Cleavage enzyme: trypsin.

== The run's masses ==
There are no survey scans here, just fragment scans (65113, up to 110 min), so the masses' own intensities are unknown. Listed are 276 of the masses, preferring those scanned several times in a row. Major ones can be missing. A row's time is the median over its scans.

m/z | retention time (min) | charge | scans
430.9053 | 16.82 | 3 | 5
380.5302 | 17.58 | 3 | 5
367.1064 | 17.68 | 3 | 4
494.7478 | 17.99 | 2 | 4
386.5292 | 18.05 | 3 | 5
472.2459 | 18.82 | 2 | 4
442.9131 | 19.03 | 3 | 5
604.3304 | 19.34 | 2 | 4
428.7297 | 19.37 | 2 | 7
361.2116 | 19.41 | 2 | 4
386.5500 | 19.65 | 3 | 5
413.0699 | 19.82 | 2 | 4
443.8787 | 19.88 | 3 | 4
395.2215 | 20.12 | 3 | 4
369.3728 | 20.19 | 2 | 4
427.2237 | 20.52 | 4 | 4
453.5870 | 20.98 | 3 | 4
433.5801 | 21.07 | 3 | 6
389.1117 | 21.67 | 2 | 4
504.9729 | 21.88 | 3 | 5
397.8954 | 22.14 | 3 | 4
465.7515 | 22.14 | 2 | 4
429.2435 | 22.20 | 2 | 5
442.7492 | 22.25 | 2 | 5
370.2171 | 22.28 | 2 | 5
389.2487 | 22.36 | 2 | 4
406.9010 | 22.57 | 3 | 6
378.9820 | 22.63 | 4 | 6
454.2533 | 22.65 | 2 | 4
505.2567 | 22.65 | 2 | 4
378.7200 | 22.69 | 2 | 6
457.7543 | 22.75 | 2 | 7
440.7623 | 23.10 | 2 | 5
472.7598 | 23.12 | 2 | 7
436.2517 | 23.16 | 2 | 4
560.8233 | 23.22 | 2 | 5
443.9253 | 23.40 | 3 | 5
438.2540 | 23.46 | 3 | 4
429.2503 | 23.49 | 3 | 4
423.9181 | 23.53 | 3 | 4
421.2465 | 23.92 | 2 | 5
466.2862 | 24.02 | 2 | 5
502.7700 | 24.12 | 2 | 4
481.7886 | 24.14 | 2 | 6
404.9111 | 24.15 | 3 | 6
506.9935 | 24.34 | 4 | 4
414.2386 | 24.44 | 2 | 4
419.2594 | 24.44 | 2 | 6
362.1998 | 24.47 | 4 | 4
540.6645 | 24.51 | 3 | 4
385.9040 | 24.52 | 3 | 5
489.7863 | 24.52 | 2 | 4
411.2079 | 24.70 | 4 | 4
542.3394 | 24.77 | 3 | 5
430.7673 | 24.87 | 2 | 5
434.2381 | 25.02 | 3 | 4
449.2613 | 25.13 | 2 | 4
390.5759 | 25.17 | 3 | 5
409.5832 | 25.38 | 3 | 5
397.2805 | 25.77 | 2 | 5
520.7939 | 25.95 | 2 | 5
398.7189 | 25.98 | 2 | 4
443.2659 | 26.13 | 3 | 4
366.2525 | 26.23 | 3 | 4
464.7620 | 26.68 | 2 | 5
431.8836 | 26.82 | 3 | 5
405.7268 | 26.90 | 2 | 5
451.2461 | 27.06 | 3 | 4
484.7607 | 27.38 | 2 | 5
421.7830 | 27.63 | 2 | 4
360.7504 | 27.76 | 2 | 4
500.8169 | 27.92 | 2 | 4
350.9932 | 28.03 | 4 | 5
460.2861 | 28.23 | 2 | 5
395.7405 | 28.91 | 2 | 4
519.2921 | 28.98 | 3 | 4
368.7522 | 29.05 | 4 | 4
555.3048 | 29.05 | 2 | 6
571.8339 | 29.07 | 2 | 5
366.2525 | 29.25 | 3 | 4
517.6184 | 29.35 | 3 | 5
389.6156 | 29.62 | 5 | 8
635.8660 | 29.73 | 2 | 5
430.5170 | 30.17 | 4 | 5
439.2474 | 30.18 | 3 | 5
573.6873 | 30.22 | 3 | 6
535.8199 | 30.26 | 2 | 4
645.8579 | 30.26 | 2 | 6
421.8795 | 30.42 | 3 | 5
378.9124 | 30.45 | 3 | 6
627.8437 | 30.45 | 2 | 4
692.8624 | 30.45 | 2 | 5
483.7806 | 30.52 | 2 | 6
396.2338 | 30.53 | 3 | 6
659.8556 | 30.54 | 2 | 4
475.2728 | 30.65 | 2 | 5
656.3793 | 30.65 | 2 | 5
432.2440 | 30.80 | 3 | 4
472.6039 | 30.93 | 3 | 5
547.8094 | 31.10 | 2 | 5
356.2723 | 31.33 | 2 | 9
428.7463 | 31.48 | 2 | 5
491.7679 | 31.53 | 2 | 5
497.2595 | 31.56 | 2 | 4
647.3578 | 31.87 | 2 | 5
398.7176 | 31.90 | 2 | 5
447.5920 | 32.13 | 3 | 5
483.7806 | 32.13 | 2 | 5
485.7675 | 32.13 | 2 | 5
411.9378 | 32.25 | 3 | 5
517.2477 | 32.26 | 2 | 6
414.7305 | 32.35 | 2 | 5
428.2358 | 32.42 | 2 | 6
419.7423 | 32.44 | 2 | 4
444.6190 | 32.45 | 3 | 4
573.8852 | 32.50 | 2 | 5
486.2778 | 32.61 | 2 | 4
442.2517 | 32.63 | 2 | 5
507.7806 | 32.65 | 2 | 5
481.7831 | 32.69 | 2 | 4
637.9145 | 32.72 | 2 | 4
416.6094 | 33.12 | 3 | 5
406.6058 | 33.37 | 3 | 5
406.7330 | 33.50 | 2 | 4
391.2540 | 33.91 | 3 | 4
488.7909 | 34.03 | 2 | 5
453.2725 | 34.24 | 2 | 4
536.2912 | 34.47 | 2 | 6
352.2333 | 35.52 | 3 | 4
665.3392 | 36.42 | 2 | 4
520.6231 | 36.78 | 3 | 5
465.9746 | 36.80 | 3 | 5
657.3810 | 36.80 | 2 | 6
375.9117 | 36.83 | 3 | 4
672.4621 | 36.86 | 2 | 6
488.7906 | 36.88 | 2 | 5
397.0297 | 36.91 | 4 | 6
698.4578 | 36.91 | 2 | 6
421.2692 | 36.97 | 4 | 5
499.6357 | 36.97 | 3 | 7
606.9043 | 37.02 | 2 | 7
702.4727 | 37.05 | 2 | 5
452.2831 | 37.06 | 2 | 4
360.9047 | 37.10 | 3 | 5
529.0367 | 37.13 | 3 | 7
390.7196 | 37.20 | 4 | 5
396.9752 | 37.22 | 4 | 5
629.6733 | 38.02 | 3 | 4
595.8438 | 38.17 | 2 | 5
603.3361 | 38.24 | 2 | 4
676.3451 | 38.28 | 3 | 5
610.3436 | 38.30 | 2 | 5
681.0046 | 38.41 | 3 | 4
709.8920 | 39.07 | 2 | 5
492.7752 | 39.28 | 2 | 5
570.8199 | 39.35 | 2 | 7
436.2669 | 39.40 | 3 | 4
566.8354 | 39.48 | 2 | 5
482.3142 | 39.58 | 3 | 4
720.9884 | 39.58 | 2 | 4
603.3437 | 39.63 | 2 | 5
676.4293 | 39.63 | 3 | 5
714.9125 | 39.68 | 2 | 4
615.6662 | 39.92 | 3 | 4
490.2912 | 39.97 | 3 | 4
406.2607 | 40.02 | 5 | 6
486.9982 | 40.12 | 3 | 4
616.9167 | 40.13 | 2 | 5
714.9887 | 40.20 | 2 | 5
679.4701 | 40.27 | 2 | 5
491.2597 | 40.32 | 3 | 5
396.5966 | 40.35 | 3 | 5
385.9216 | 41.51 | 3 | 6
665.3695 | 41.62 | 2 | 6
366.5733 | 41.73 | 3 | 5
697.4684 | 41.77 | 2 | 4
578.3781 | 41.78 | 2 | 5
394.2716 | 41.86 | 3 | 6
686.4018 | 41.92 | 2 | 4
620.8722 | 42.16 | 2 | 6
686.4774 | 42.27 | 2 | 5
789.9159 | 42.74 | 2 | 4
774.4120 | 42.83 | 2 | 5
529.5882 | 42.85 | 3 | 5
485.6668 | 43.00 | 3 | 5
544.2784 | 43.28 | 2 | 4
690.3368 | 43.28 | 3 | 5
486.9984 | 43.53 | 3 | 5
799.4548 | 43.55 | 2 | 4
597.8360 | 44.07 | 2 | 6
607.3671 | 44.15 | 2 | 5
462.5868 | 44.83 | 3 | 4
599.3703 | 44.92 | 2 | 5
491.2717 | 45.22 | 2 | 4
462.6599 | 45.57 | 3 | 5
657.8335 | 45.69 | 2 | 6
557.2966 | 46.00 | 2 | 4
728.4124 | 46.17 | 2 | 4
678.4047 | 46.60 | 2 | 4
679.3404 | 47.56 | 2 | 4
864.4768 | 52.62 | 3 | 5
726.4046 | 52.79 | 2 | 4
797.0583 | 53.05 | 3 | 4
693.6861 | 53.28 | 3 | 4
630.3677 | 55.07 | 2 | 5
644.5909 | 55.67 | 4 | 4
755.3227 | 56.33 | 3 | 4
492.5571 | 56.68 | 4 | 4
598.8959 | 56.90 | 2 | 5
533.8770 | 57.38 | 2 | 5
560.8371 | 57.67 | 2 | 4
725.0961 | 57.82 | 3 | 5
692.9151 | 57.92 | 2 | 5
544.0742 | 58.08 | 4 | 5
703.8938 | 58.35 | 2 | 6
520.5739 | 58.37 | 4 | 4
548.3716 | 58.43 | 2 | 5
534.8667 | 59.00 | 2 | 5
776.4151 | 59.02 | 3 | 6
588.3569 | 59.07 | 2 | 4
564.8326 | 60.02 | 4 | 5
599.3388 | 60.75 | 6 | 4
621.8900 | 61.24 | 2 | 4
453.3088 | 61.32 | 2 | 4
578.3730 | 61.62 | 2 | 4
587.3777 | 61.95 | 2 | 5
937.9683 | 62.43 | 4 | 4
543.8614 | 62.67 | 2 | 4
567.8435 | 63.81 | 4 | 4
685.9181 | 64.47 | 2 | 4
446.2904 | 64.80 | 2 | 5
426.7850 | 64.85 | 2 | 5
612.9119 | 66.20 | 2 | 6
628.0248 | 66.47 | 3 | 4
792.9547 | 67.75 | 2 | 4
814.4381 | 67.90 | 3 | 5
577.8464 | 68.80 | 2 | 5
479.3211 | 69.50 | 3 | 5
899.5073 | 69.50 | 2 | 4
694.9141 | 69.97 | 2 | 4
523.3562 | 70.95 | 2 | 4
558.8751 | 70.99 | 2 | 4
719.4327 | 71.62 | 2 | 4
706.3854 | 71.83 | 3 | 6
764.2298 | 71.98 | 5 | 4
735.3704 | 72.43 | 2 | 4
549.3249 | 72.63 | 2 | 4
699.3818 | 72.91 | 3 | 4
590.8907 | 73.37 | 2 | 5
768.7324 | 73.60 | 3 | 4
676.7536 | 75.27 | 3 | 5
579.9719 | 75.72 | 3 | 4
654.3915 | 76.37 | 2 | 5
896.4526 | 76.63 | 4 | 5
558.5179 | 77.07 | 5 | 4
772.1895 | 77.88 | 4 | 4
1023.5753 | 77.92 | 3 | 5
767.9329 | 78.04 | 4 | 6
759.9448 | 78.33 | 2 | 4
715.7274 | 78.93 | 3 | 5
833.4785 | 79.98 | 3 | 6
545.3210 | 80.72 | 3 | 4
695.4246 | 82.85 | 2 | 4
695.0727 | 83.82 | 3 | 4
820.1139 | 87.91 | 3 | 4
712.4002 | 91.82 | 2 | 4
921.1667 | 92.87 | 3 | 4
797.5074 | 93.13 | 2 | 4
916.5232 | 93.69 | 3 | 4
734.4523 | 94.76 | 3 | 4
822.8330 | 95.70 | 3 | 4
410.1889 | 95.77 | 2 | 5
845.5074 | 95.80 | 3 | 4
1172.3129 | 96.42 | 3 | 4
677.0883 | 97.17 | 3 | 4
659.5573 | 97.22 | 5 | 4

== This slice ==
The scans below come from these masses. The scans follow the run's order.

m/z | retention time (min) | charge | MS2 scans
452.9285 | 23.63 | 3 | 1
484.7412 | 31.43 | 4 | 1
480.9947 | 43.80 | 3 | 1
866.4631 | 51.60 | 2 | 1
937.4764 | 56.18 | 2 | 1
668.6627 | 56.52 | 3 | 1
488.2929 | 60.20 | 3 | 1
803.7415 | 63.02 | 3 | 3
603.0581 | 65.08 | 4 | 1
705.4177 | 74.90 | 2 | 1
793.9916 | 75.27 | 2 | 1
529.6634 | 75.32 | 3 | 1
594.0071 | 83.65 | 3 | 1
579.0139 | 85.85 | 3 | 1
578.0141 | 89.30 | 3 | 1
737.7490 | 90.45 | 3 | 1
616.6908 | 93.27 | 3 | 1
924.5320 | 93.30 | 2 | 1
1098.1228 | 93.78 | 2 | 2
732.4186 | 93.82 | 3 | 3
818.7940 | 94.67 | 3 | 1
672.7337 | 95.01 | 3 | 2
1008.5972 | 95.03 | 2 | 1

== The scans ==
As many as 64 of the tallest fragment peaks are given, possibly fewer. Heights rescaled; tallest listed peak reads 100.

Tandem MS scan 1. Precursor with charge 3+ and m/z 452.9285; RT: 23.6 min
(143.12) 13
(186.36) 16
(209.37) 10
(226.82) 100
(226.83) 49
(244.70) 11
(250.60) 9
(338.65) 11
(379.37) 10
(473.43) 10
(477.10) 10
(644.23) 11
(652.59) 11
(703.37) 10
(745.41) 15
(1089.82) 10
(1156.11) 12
Peak labels: no ion series assigned
Top hit: no confident match

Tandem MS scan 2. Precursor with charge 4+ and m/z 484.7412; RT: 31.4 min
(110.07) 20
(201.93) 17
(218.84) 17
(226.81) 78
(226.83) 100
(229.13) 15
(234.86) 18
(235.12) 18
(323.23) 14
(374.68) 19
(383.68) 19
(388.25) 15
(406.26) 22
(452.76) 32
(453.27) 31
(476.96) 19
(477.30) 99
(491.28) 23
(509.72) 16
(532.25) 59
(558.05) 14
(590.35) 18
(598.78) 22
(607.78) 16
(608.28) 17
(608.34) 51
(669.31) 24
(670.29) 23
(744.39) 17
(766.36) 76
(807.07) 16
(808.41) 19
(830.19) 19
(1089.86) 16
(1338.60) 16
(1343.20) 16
Peak labels:
- 532.25: y6
- 669.31: y7
- 766.36: y8
- 383.68: y8^2+
- 509.72: y10^2+
- 607.78: y12^2+
- 406.26: b1
- 477.30: b2
- 608.34: b3
- 374.68: y8-H2O^2+
- 598.78: y12-H2O^2+
- 235.12: int HP
- 110.07: immonium H
- 608.28: y12^2+ isotope
Top hit: (+304.21)-TAMNPVDHPHGGGEGR 99%

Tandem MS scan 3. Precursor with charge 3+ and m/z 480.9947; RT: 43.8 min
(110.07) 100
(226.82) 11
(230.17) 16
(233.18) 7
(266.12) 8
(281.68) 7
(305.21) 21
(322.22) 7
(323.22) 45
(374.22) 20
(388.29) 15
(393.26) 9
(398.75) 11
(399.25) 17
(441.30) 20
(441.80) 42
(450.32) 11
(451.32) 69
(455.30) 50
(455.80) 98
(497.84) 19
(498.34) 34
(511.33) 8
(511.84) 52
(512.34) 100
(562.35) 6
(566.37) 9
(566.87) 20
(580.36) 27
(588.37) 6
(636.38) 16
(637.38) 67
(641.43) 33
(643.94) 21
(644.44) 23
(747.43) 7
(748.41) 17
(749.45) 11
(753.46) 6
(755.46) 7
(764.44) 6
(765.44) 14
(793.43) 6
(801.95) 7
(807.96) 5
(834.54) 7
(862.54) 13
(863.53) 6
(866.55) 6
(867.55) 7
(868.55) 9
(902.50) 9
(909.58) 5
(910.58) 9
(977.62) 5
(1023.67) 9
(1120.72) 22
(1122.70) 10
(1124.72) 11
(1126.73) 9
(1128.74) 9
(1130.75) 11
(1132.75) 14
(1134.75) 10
Peak labels: no ion series assigned
Top hit: unidentified

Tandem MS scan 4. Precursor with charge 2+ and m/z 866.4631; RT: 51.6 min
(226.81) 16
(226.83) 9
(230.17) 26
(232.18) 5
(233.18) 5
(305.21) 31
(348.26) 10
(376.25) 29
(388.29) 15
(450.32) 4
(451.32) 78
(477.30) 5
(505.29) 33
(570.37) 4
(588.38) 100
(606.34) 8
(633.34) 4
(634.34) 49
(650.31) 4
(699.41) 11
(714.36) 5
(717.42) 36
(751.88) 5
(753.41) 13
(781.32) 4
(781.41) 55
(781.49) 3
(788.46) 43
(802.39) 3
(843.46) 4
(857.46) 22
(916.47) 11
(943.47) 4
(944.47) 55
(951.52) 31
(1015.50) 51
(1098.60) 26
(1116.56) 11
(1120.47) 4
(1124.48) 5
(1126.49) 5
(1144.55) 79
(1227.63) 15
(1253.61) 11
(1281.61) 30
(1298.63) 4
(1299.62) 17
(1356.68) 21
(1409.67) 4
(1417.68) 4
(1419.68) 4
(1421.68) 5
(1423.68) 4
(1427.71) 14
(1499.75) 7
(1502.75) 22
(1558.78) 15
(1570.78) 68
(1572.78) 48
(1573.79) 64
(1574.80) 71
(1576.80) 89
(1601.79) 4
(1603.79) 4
Peak labels:
- 451.32: y1
- 588.38: y2
- 717.42: y3
- 788.46: y4
- 951.52: y5
- 1098.60: y6
- 1227.63: y7
- 1356.68: y8
- 376.25: b1
- 505.29: b2
- 634.34: b3
- 781.41: b4
- 944.47: b5
- 1015.50: b6
- 1144.55: b7
- 1281.61: b8
- 570.37: y2-H2O
- 699.41: y3-H2O
- 348.26: a1
- 477.30: a2
- 606.34: a3
- 753.41: a4
- 916.47: a5
- 1253.61: a8
- 857.46: prec-H2O^2+
- 305.21: tag ion
Top hit: (+304.21)-AEEFYAEHK(+304.21) 99%

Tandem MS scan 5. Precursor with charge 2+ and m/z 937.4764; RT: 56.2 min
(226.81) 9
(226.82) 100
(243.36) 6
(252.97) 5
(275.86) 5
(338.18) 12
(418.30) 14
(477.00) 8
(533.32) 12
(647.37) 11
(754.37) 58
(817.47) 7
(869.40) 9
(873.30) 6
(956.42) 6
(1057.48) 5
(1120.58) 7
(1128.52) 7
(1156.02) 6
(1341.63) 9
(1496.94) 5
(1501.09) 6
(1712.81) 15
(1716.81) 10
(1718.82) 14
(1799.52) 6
Peak labels:
- 338.18: y2
- 754.37: y6
- 869.40: y7
- 956.42: y8
- 1057.48: y9
- 1128.52: y10
- 1341.63: y12
- 418.30: b1
- 533.32: b2
- 647.37: b3
- 817.47: b5
- 1120.58: b8
Top hit: (+304.21)-LDNVATSN(+0.98)SSIEYR 99%

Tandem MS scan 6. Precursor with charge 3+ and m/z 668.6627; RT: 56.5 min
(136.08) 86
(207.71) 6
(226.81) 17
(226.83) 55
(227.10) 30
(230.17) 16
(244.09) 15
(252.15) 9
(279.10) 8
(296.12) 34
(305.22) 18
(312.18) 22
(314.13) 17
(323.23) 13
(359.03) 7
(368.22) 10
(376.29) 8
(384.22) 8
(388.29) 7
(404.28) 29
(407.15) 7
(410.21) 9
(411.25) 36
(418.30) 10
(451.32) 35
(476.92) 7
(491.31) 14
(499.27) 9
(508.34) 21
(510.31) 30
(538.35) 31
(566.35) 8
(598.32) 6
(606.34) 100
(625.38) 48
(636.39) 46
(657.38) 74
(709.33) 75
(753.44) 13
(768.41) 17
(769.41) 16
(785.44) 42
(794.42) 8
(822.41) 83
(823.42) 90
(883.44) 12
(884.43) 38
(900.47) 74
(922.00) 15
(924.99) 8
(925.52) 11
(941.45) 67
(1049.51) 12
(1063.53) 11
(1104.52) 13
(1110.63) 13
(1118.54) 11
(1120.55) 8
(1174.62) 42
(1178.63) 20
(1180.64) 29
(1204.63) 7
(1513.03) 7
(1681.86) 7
Peak labels:
- 312.18: y2
- 411.25: y3
- 510.31: y4
- 657.38: y5
- 785.44: y6
- 900.47: y7
- 1063.53: y8
- 1120.55: y9
- 404.28: b1
- 491.31: b2
- 606.34: b3
- 769.41: b4
- 884.43: b5
- 941.45: b6
- 1104.52: b7
- 768.41: y6-NH3
- 883.44: y7-NH3
- 376.29: a1
- 244.09: int N(+0.98)Q
- 279.10: int DY
- 407.15: int YN(+0.98)Q
- 136.08: immonium Y
- 305.22: tag ion
Top hit: (+304.21)-VSDYDGYN(+0.98)QFVVHR 98%

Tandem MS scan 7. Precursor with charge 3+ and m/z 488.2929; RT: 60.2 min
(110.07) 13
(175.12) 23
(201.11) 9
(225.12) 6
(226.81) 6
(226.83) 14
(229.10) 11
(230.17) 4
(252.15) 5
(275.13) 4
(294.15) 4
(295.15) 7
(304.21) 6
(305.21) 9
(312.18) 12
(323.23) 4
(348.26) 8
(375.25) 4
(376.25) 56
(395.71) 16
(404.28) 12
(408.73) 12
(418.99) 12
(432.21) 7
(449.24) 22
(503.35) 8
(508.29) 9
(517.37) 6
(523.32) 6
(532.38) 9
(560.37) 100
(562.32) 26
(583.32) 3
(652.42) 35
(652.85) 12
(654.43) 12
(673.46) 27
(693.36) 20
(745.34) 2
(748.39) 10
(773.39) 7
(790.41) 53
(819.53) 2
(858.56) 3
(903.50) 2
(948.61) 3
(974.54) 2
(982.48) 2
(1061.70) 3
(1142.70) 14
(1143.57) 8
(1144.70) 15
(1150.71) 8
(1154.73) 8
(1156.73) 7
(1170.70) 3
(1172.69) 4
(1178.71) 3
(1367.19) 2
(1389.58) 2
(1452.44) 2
Peak labels:
- 175.12: y1
- 312.18: y2
- 449.24: y3
- 225.12: y3^2+
- 562.32: y4
- 693.36: y5
- 790.41: y6
- 395.71: y6^2+
- 903.50: y7
- 974.54: y8
- 376.25: b1
- 560.37: b3
- 673.46: b4
- 295.15: y2-NH3
- 432.21: y3-NH3
- 773.39: y6-NH3
- 348.26: a1
- 532.38: a3
- 201.11: int PM-CO
- 229.10: int PM
- 275.13: int HH
- 110.07: immonium H
- 305.21: tag ion
Top hit: (+304.21)-ALALPMIHHR 99%

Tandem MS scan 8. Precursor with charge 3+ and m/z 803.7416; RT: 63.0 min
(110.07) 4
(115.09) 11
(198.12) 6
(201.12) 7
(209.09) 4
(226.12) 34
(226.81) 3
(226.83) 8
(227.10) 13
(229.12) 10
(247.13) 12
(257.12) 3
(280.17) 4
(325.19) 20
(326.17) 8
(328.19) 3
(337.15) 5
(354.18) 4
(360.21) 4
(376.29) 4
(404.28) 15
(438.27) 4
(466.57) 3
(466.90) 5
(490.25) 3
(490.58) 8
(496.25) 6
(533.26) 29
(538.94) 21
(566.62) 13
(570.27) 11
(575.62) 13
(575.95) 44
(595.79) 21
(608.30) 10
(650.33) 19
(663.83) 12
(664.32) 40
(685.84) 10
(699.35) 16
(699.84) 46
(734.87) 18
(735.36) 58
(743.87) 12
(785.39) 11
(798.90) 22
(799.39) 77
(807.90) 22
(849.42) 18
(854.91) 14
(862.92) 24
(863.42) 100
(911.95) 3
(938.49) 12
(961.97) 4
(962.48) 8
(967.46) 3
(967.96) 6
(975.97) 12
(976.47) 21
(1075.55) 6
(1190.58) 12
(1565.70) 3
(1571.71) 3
Peak labels:
- 247.13: y2
- 360.21: y3
- 404.28: b1
- 938.49: b6
- 1075.55: b7
- 1190.58: b8
- 595.79: b8^2+
- 664.32: b9^2+
- 699.84: b10^2+
- 735.36: b11^2+
- 799.39: b12^2+
- 863.42: b13^2+
- 911.95: b14^2+
- 975.97: b15^2+
- 229.12: y2-H2O
- 854.91: b13-NH3^2+
- 967.46: b15-NH3^2+
- 376.29: a1
- 198.12: int QP-CO
- 226.12: int QP
- 257.12: int QQ
- 325.19: int PQV
- 328.19: int VLD
- 354.18: int QQP
- 438.27: int PQVL
- 110.07: immonium H
- 967.96: b15-NH3^2+ isotope
- 976.47: b15^2+ isotope
Top hit: (+304.21)-VYAGNEHN(+0.98)HAAQQPQVLDI 99%

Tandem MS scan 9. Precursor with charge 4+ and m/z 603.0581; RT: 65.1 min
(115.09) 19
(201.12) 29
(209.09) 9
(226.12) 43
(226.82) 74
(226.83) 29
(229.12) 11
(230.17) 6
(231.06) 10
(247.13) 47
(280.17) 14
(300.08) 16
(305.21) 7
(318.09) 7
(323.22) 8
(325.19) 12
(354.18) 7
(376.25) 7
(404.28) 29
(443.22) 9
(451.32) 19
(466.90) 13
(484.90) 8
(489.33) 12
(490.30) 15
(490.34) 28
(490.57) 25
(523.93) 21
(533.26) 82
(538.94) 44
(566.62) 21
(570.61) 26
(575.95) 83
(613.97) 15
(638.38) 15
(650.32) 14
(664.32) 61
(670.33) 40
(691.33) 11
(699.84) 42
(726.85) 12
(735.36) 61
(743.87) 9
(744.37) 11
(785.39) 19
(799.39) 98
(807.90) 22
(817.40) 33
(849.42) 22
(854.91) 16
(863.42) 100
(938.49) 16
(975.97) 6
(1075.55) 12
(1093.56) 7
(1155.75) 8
Same neutral mass as scan 8, in a different charge state, but 2 min later. The peaks in common include scan 8's b7, b9^2+, b10^2+, b11^2+, b12^2+, b13^2+, b15^2+ and y2.
Peak labels:
- 247.13: y2
- 404.28: b1
- 638.38: b3
- 938.49: b6
- 1075.55: b7
- 664.32: b9^2+
- 443.22: b9^3+
- 699.84: b10^2+
- 466.90: b10^3+
- 735.36: b11^2+
- 490.57: b11^3+
- 799.39: b12^2+
- 533.26: b12^3+
- 863.42: b13^2+
- 575.95: b13^3+
- 975.97: b15^2+
- 229.12: y2-H2O
- 854.91: b13-NH3^2+
- 226.12: int QP
- 325.19: int PQV
- 354.18: int QQP
- 305.21: tag ion
Top hit: (+304.21)-VYAGNEHN(+0.98)HAAQQPQVLDI 90%

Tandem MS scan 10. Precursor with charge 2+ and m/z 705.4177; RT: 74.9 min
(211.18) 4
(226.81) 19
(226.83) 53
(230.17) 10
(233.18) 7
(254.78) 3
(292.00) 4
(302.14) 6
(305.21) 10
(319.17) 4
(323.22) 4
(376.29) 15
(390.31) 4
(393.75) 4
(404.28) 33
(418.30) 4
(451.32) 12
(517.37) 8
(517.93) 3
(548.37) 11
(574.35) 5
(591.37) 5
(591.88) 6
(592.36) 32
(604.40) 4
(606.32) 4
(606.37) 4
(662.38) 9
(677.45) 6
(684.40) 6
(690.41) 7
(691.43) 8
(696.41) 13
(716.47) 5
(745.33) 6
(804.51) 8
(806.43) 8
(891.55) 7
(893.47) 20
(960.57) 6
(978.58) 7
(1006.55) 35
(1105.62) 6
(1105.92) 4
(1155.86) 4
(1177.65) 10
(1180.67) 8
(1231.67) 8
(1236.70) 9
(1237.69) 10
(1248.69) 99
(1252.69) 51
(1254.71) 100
Peak labels:
- 319.17: y3
- 606.32: y6
- 806.43: y8
- 893.47: y9
- 1006.55: y10
- 404.28: b1
- 517.37: b2
- 604.40: b3
- 691.43: b4
- 804.51: b5
- 891.55: b6
- 978.58: b7
- 302.14: y3-NH3
- 960.57: b7-H2O
- 376.29: a1
- 696.41: prec-H2O^2+
- 305.21: tag ion
Top hit: (+304.21)-VLSSLSSLGSR 99%

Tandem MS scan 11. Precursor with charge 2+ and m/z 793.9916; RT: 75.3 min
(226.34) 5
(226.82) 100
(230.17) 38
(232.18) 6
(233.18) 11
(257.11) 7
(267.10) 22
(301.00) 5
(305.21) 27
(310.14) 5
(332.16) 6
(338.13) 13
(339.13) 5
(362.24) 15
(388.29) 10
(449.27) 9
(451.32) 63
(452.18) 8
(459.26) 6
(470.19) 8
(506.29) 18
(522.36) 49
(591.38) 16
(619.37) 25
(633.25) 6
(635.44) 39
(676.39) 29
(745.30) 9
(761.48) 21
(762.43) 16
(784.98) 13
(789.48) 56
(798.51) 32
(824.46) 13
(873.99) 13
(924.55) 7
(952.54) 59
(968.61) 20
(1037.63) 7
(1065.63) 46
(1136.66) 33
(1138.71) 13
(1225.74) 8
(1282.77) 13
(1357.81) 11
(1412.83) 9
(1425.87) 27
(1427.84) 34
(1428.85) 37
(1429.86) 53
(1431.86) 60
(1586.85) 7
Peak labels:
- 451.32: y1
- 522.36: y2
- 635.44: y3
- 798.51: y4
- 968.61: y6
- 1138.71: y8
- 1225.74: y9
- 362.24: b1
- 449.27: b2
- 506.29: b3
- 619.37: b4
- 676.39: b5
- 789.48: b6
- 952.54: b7
- 1065.63: b8
- 1136.66: b9
- 591.38: a4
- 761.48: a6
- 924.55: a7
- 1037.63: a8
- 784.98: prec-H2O^2+
- 305.21: tag ion
Top hit: (+304.21)-GSGLGLYLAK(+304.21) 99%

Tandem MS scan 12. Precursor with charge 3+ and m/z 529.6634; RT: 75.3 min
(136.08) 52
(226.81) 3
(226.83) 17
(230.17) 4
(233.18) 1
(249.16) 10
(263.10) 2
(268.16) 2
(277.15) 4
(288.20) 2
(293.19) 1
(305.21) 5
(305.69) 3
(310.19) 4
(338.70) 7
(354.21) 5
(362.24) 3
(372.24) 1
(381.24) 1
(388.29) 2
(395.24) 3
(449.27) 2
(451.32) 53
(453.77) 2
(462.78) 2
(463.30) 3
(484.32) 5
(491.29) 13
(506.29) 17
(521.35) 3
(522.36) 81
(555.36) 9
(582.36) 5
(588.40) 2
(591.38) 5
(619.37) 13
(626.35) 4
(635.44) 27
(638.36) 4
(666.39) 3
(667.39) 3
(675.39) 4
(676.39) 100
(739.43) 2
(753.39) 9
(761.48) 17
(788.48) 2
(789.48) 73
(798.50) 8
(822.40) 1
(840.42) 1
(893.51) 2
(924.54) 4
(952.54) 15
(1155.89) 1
The same neutral mass as scan 11, in a different charge state and at about the same time. The peaks in common include that scan's b4, b5, b6, b7, y1, y2, y3 and y4.
Peak labels:
- 451.32: y1
- 522.36: y2
- 635.44: y3
- 798.50: y4
- 362.24: b1
- 449.27: b2
- 506.29: b3
- 619.37: b4
- 676.39: b5
- 789.48: b6
- 952.54: b7
- 591.38: a4
- 761.48: a6
- 924.54: a7
- 249.16: int LY-CO
- 277.15: int LY
- 136.08: immonium Y
- 305.21: tag ion
Top hit: (+304.21)-GSGLGLYLAK(+304.21) 99%

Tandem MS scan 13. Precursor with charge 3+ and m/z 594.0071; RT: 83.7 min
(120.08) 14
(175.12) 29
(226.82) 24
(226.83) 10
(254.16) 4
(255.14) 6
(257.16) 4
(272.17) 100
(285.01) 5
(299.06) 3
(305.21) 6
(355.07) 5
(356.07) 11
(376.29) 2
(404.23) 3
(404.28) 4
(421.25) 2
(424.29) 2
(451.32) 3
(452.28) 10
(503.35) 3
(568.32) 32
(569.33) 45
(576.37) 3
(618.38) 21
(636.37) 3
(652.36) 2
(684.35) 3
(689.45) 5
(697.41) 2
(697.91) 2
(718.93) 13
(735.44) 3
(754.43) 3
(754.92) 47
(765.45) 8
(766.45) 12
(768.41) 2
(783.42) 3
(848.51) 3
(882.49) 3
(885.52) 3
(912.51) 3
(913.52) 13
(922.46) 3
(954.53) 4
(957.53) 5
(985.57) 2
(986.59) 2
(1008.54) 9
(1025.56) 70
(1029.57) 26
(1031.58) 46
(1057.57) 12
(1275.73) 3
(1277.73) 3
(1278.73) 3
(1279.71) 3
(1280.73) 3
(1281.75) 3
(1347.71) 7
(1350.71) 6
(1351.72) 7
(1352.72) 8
Peak labels:
- 175.12: y1
- 272.17: y2
- 452.28: b1
- 636.37: b3
- 735.44: b4
- 848.51: b5
- 697.41: b9^2+
- 754.92: b10^2+
- 254.16: y2-H2O
- 255.14: y2-NH3
- 768.41: y6-NH3
- 424.29: a1
- 120.08: immonium F
- 305.21: tag ion
- 697.91: b9^2+ isotope
Top hit: (+304.21)-FPSVLFLERDPR 85%
Likely also present: (+304.21)-VVDFFVR, charge 2, m/z 593.35; its peaks: y3 421.25, b2 503.35, y4 568.32, b3 618.38, b4 765.45, b5 912.51

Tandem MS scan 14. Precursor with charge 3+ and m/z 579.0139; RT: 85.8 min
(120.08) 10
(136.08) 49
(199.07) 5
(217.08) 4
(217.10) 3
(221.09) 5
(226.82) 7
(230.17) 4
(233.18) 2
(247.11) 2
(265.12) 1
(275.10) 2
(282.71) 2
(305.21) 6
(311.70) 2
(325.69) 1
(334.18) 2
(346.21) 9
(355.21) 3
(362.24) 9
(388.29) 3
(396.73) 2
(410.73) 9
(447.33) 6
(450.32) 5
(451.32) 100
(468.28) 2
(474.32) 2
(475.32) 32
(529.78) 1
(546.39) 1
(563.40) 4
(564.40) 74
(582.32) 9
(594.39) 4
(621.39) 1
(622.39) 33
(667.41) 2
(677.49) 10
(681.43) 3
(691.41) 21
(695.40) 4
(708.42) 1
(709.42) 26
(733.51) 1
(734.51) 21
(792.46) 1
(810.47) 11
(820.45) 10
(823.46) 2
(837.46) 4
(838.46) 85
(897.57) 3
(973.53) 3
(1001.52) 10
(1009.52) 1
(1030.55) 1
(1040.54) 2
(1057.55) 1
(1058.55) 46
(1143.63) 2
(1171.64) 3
Peak labels:
- 451.32: y1
- 564.40: y2
- 282.71: y2^2+
- 677.49: y3
- 734.51: y4
- 897.57: y5
- 362.24: b1
- 475.32: b2
- 622.39: b3
- 709.42: b4
- 838.46: b5
- 1001.52: b6
- 1058.55: b7
- 1171.64: b8
- 546.39: y2-H2O
- 691.41: b4-H2O
- 820.45: b5-H2O
- 1040.54: b7-H2O
- 447.33: a2
- 594.39: a3
- 681.43: a4
- 810.47: a5
- 973.53: a6
- 1030.55: a7
- 1143.63: a8
- 199.07: int SE-H2O
- 217.08: int SE
- 221.09: int YG
- 334.18: int YGL
- 120.08: immonium F
- 136.08: immonium Y
- 305.21: tag ion
Top hit: (+304.21)-GIFSEYGLLK(+304.21) 99%

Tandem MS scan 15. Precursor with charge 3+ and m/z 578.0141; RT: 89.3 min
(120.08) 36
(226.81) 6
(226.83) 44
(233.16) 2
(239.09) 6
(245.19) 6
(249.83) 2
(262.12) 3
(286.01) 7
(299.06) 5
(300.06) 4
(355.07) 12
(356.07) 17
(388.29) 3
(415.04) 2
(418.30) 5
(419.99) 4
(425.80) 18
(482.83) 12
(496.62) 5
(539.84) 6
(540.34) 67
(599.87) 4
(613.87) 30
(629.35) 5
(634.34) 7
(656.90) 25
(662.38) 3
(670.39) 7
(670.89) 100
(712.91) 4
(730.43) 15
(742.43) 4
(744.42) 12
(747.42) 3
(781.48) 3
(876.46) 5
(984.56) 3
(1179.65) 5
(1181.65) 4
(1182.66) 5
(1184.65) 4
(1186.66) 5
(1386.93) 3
Peak labels:
- 245.19: y2
- 418.30: b1
- 425.80: b2^2+
- 482.83: b3^2+
- 540.34: b4^2+
- 613.87: b5^2+
- 670.89: b6^2+
- 744.42: b7^2+
- 662.38: b6-NH3^2+
- 262.12: int FN
- 120.08: immonium F
Top hit: (+304.21)-LK(+304.21)NDFNFIL 99%

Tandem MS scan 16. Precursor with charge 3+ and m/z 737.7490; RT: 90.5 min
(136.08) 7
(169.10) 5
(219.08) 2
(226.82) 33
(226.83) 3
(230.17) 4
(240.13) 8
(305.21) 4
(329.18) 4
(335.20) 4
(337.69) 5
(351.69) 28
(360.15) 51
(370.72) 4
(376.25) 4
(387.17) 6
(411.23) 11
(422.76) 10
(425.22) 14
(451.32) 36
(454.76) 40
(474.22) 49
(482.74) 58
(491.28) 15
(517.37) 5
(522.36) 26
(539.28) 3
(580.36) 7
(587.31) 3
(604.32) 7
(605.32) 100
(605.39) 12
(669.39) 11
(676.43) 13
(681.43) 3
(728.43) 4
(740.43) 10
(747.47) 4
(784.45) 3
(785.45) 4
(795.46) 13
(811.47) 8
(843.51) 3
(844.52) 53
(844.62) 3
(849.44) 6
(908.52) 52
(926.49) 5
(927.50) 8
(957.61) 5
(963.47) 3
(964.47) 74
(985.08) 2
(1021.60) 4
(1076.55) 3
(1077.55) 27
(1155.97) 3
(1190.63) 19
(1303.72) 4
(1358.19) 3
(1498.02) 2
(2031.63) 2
Peak labels:
- 451.32: y1
- 522.36: y2
- 669.39: y3
- 335.20: y3^2+
- 740.43: y4
- 370.72: y4^2+
- 811.47: y5
- 908.52: y6
- 454.76: y6^2+
- 1021.60: y7
- 376.25: b1
- 491.28: b2
- 605.32: b3
- 849.44: b5
- 964.47: b6
- 1077.55: b7
- 1190.63: b8
- 1303.72: b9
- 605.39: y3-CH4SO
- 676.43: y4-CH4SO
- 747.47: y5-CH4SO
- 844.52: y6-CH4SO
- 422.76: y6-CH4SO^2+
- 957.61: y7-CH4SO
- 587.31: b3-H2O
- 169.10: int PA
- 219.08: int AM(+15.99)
- 240.13: int PAA
- 360.15: int PFD
- 387.17: int PAAM(+15.99)
- 305.21: tag ion
Top hit: (+304.21)-ADNPFDLLLPAAM(+15.99)AK(+304.21) 99%

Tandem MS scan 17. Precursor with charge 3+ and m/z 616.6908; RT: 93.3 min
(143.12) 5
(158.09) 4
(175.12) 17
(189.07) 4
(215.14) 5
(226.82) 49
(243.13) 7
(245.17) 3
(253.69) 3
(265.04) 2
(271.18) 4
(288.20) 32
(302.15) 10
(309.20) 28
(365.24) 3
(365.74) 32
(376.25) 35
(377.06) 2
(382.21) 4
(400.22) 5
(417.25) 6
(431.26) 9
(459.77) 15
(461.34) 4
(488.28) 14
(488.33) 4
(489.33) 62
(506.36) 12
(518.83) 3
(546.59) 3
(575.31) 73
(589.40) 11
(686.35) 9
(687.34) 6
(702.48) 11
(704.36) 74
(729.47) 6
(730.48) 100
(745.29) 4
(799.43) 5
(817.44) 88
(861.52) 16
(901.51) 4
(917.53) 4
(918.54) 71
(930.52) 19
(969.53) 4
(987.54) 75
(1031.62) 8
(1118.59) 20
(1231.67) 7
Peak labels:
- 175.12: y1
- 288.20: y2
- 417.25: y3
- 488.28: y4
- 575.31: y5
- 704.36: y6
- 817.44: y7
- 930.52: y8
- 987.54: y9
- 1118.59: y10
- 1231.67: y11
- 376.25: b1
- 489.33: b2
- 730.48: b4
- 861.52: b5
- 918.54: b6
- 1031.62: b7
- 158.09: y1-NH3
- 271.18: y2-NH3
- 400.22: y3-NH3
- 686.35: y6-H2O
- 799.43: y7-H2O
- 969.53: y9-H2O
- 901.51: b6-NH3
- 461.34: a2
- 589.40: a3
- 702.48: a4
- 189.07: int MG
- 215.14: int LE-CO
- 243.13: int LE
- 302.15: int LMG
Top hit: (+304.21)-ALQLMGILESAELR 99%

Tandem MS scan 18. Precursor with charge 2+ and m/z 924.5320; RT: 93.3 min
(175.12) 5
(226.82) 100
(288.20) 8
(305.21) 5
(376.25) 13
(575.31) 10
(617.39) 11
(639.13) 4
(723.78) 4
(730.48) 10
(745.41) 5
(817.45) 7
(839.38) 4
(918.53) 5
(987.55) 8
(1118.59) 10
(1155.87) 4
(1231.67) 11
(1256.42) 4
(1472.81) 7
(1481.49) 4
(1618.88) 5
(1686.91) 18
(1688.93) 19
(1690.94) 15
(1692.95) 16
The same neutral mass as scan 17, in a different charge state and at about the same time. Recurring here: that scan's b6, y1, y2, y5, y7, y9, y10 and y11.
Peak labels:
- 175.12: y1
- 288.20: y2
- 575.31: y5
- 817.45: y7
- 987.55: y9
- 1118.59: y10
- 1231.67: y11
- 1472.81: y13
- 376.25: b1
- 617.39: b3
- 730.48: b4
- 918.53: b6
- 305.21: tag ion
Top hit: (+304.21)-ALQLMGILESAELR 99%

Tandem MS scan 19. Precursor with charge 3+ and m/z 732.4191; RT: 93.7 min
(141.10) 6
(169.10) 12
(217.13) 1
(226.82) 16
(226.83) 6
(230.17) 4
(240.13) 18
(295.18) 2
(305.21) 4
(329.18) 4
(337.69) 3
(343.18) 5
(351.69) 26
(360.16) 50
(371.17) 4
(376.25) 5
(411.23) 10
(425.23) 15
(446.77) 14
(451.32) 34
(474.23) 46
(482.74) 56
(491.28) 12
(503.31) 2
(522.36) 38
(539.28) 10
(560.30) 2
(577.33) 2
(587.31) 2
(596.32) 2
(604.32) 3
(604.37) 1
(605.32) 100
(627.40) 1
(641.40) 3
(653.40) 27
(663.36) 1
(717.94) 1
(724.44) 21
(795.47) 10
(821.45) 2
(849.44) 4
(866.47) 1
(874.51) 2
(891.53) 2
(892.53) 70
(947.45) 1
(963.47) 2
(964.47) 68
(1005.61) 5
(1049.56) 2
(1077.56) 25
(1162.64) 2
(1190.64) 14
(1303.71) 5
Against scan 16, this peptide measures about 15.99 Da lighter. The peaks in common include scan 16's b3, b5, b6, b7, b8, b9, y1 and y2. Shifted by that mass, divided by the ion's charge: that scan's y3 to 653.40, y4 to 724.44, y5 to 795.47, y6 to 892.53, y6^2+ to 446.77.
Peak labels:
- 451.32: y1
- 522.36: y2
- 653.40: y3
- 724.44: y4
- 795.47: y5
- 892.53: y6
- 446.77: y6^2+
- 1005.61: y7
- 503.31: y7^2+
- 376.25: b1
- 491.28: b2
- 605.32: b3
- 849.44: b5
- 964.47: b6
- 1077.56: b7
- 1190.64: b8
- 1303.71: b9
- 587.31: b3-H2O
- 947.45: b6-NH3
- 577.33: a3
- 821.45: a5
- 1049.56: a7
- 1162.64: a8
- 141.10: int PA-CO
- 169.10: int PA
- 240.13: int PAA
- 360.16: int PFD
- 371.17: int PAAM
- 305.21: tag ion
Top hit: (+304.21)-ADNPFDLLLPAAMAK(+304.21) 99%

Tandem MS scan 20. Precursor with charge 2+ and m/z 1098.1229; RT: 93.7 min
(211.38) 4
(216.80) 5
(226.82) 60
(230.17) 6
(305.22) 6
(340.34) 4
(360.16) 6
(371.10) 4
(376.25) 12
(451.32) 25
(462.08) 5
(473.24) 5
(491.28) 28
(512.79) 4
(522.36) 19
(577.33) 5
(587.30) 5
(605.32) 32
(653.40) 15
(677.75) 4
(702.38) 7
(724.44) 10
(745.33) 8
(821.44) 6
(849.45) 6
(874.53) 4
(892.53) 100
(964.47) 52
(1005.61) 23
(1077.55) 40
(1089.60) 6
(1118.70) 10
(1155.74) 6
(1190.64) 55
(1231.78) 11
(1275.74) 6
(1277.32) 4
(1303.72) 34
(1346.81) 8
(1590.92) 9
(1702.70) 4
The same neutral mass as scan 19, at another charge and at about the same time. Recurring here: scan 19's b8, b9, y1, y2, y3, y4, y6 and y7.
Peak labels:
- 451.32: y1
- 522.36: y2
- 653.40: y3
- 724.44: y4
- 892.53: y6
- 1005.61: y7
- 1118.70: y8
- 1231.78: y9
- 1346.81: y10
- 1590.92: y12
- 376.25: b1
- 491.28: b2
- 605.32: b3
- 702.38: b4
- 849.45: b5
- 964.47: b6
- 1077.55: b7
- 1190.64: b8
- 1303.72: b9
- 577.33: a3
- 821.44: a5
- 1089.60: prec-NH3^2+
- 360.16: int PFD
- 473.24: int PFDL
- 305.22: tag ion
Top hit: (+304.21)-ADNPFDLLLPAAMAK(+304.21) 99%

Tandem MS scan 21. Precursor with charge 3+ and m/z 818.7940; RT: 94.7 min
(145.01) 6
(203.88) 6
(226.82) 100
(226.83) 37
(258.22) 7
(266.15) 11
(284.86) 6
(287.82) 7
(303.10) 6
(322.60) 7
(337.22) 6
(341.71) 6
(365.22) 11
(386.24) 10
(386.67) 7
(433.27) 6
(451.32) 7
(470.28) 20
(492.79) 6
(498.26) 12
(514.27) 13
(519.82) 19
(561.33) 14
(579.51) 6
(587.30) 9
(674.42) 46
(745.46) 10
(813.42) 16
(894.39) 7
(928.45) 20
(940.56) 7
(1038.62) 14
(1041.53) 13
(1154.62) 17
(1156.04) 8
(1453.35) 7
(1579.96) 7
Peak labels:
- 514.27: y4
- 813.42: y7
- 928.45: y8
- 1041.53: y9
- 1154.62: y10
- 433.27: b1
- 561.33: b2
- 674.42: b3
- 1038.62: b7
- 266.15: int PPA
- 365.22: int PPAV
Top hit: (+304.21)-QQLPPAVYVLIDAIDTTHR 99%

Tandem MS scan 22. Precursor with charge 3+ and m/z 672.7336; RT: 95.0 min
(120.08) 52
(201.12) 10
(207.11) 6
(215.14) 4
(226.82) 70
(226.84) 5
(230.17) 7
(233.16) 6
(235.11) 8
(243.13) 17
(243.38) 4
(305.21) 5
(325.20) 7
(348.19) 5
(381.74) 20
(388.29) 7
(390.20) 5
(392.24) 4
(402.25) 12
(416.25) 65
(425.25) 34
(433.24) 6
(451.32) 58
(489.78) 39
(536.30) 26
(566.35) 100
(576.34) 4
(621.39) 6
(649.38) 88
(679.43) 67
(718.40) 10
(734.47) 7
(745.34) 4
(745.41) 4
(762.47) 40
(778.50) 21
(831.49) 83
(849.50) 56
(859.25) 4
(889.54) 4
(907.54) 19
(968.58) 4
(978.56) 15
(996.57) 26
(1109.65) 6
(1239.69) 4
Peak labels:
- 451.32: y1
- 566.35: y2
- 679.43: y3
- 778.50: y4
- 907.54: y5
- 392.24: b1
- 536.30: b3
- 649.38: b4
- 762.47: b5
- 849.50: b6
- 996.57: b7
- 1109.65: b8
- 831.49: b6-H2O
- 978.56: b7-H2O
- 621.39: a4
- 734.47: a5
- 201.12: int IS
- 207.11: int SF-CO
- 215.14: int LE-CO
- 235.11: int SF
- 243.13: int LE
- 348.19: int ISF
- 390.20: int FLE
- 120.08: immonium F
- 305.21: tag ion
Top hit: (+304.21)-SSGLISFLEVLDK(+304.21) 99%

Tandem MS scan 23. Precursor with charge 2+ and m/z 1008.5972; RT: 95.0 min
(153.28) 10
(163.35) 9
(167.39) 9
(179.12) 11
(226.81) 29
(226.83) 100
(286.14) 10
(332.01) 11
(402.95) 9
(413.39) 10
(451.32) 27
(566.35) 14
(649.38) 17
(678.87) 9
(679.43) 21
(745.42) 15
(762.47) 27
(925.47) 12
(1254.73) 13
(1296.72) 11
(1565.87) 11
Same neutral mass as scan 22, at another charge and at about the same time. The peaks in common include scan 22's b4, b5, y1, y2 and y3.
Peak labels:
- 451.32: y1
- 566.35: y2
- 679.43: y3
- 1254.73: y8
- 649.38: b4
- 762.47: b5
- 1565.87: b12
Top hit: (+304.21)-SSGLISFLEVLDK(+304.21) 90%

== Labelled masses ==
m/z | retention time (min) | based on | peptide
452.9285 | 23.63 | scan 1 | unknown
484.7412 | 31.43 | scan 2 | (+304.21)-TAMNPVDHPHGGGEGR
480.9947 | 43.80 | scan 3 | unknown
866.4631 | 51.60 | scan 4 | (+304.21)-AEEFYAEHK(+304.21)
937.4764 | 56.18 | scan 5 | (+304.21)-LDNVATSN(+0.98)SSIEYR
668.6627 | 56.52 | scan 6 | (+304.21)-VSDYDGYN(+0.98)QFVVHR
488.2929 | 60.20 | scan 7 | (+304.21)-ALALPMIHHR
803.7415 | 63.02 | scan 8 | (+304.21)-VYAGNEHN(+0.98)HAAQQPQVLDI
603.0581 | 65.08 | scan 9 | (+304.21)-VYAGNEHN(+0.98)HAAQQPQVLDI
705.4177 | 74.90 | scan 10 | (+304.21)-VLSSLSSLGSR
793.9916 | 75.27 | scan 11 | (+304.21)-GSGLGLYLAK(+304.21)
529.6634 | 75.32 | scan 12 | (+304.21)-GSGLGLYLAK(+304.21)
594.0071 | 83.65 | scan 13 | (+304.21)-FPSVLFLERDPR
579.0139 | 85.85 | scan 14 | (+304.21)-GIFSEYGLLK(+304.21)
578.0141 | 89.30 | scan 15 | (+304.21)-LK(+304.21)NDFNFIL
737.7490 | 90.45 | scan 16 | (+304.21)-ADNPFDLLLPAAM(+15.99)AK(+304.21)
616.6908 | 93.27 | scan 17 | (+304.21)-ALQLMGILESAELR
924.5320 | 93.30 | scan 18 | (+304.21)-ALQLMGILESAELR
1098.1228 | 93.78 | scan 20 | (+304.21)-ADNPFDLLLPAAMAK(+304.21)
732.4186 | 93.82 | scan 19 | (+304.21)-ADNPFDLLLPAAMAK(+304.21)
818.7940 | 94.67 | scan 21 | (+304.21)-QQLPPAVYVLIDAIDTTHR
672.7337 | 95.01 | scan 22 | (+304.21)-SSGLISFLEVLDK(+304.21)
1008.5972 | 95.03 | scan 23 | (+304.21)-SSGLISFLEVLDK(+304.21)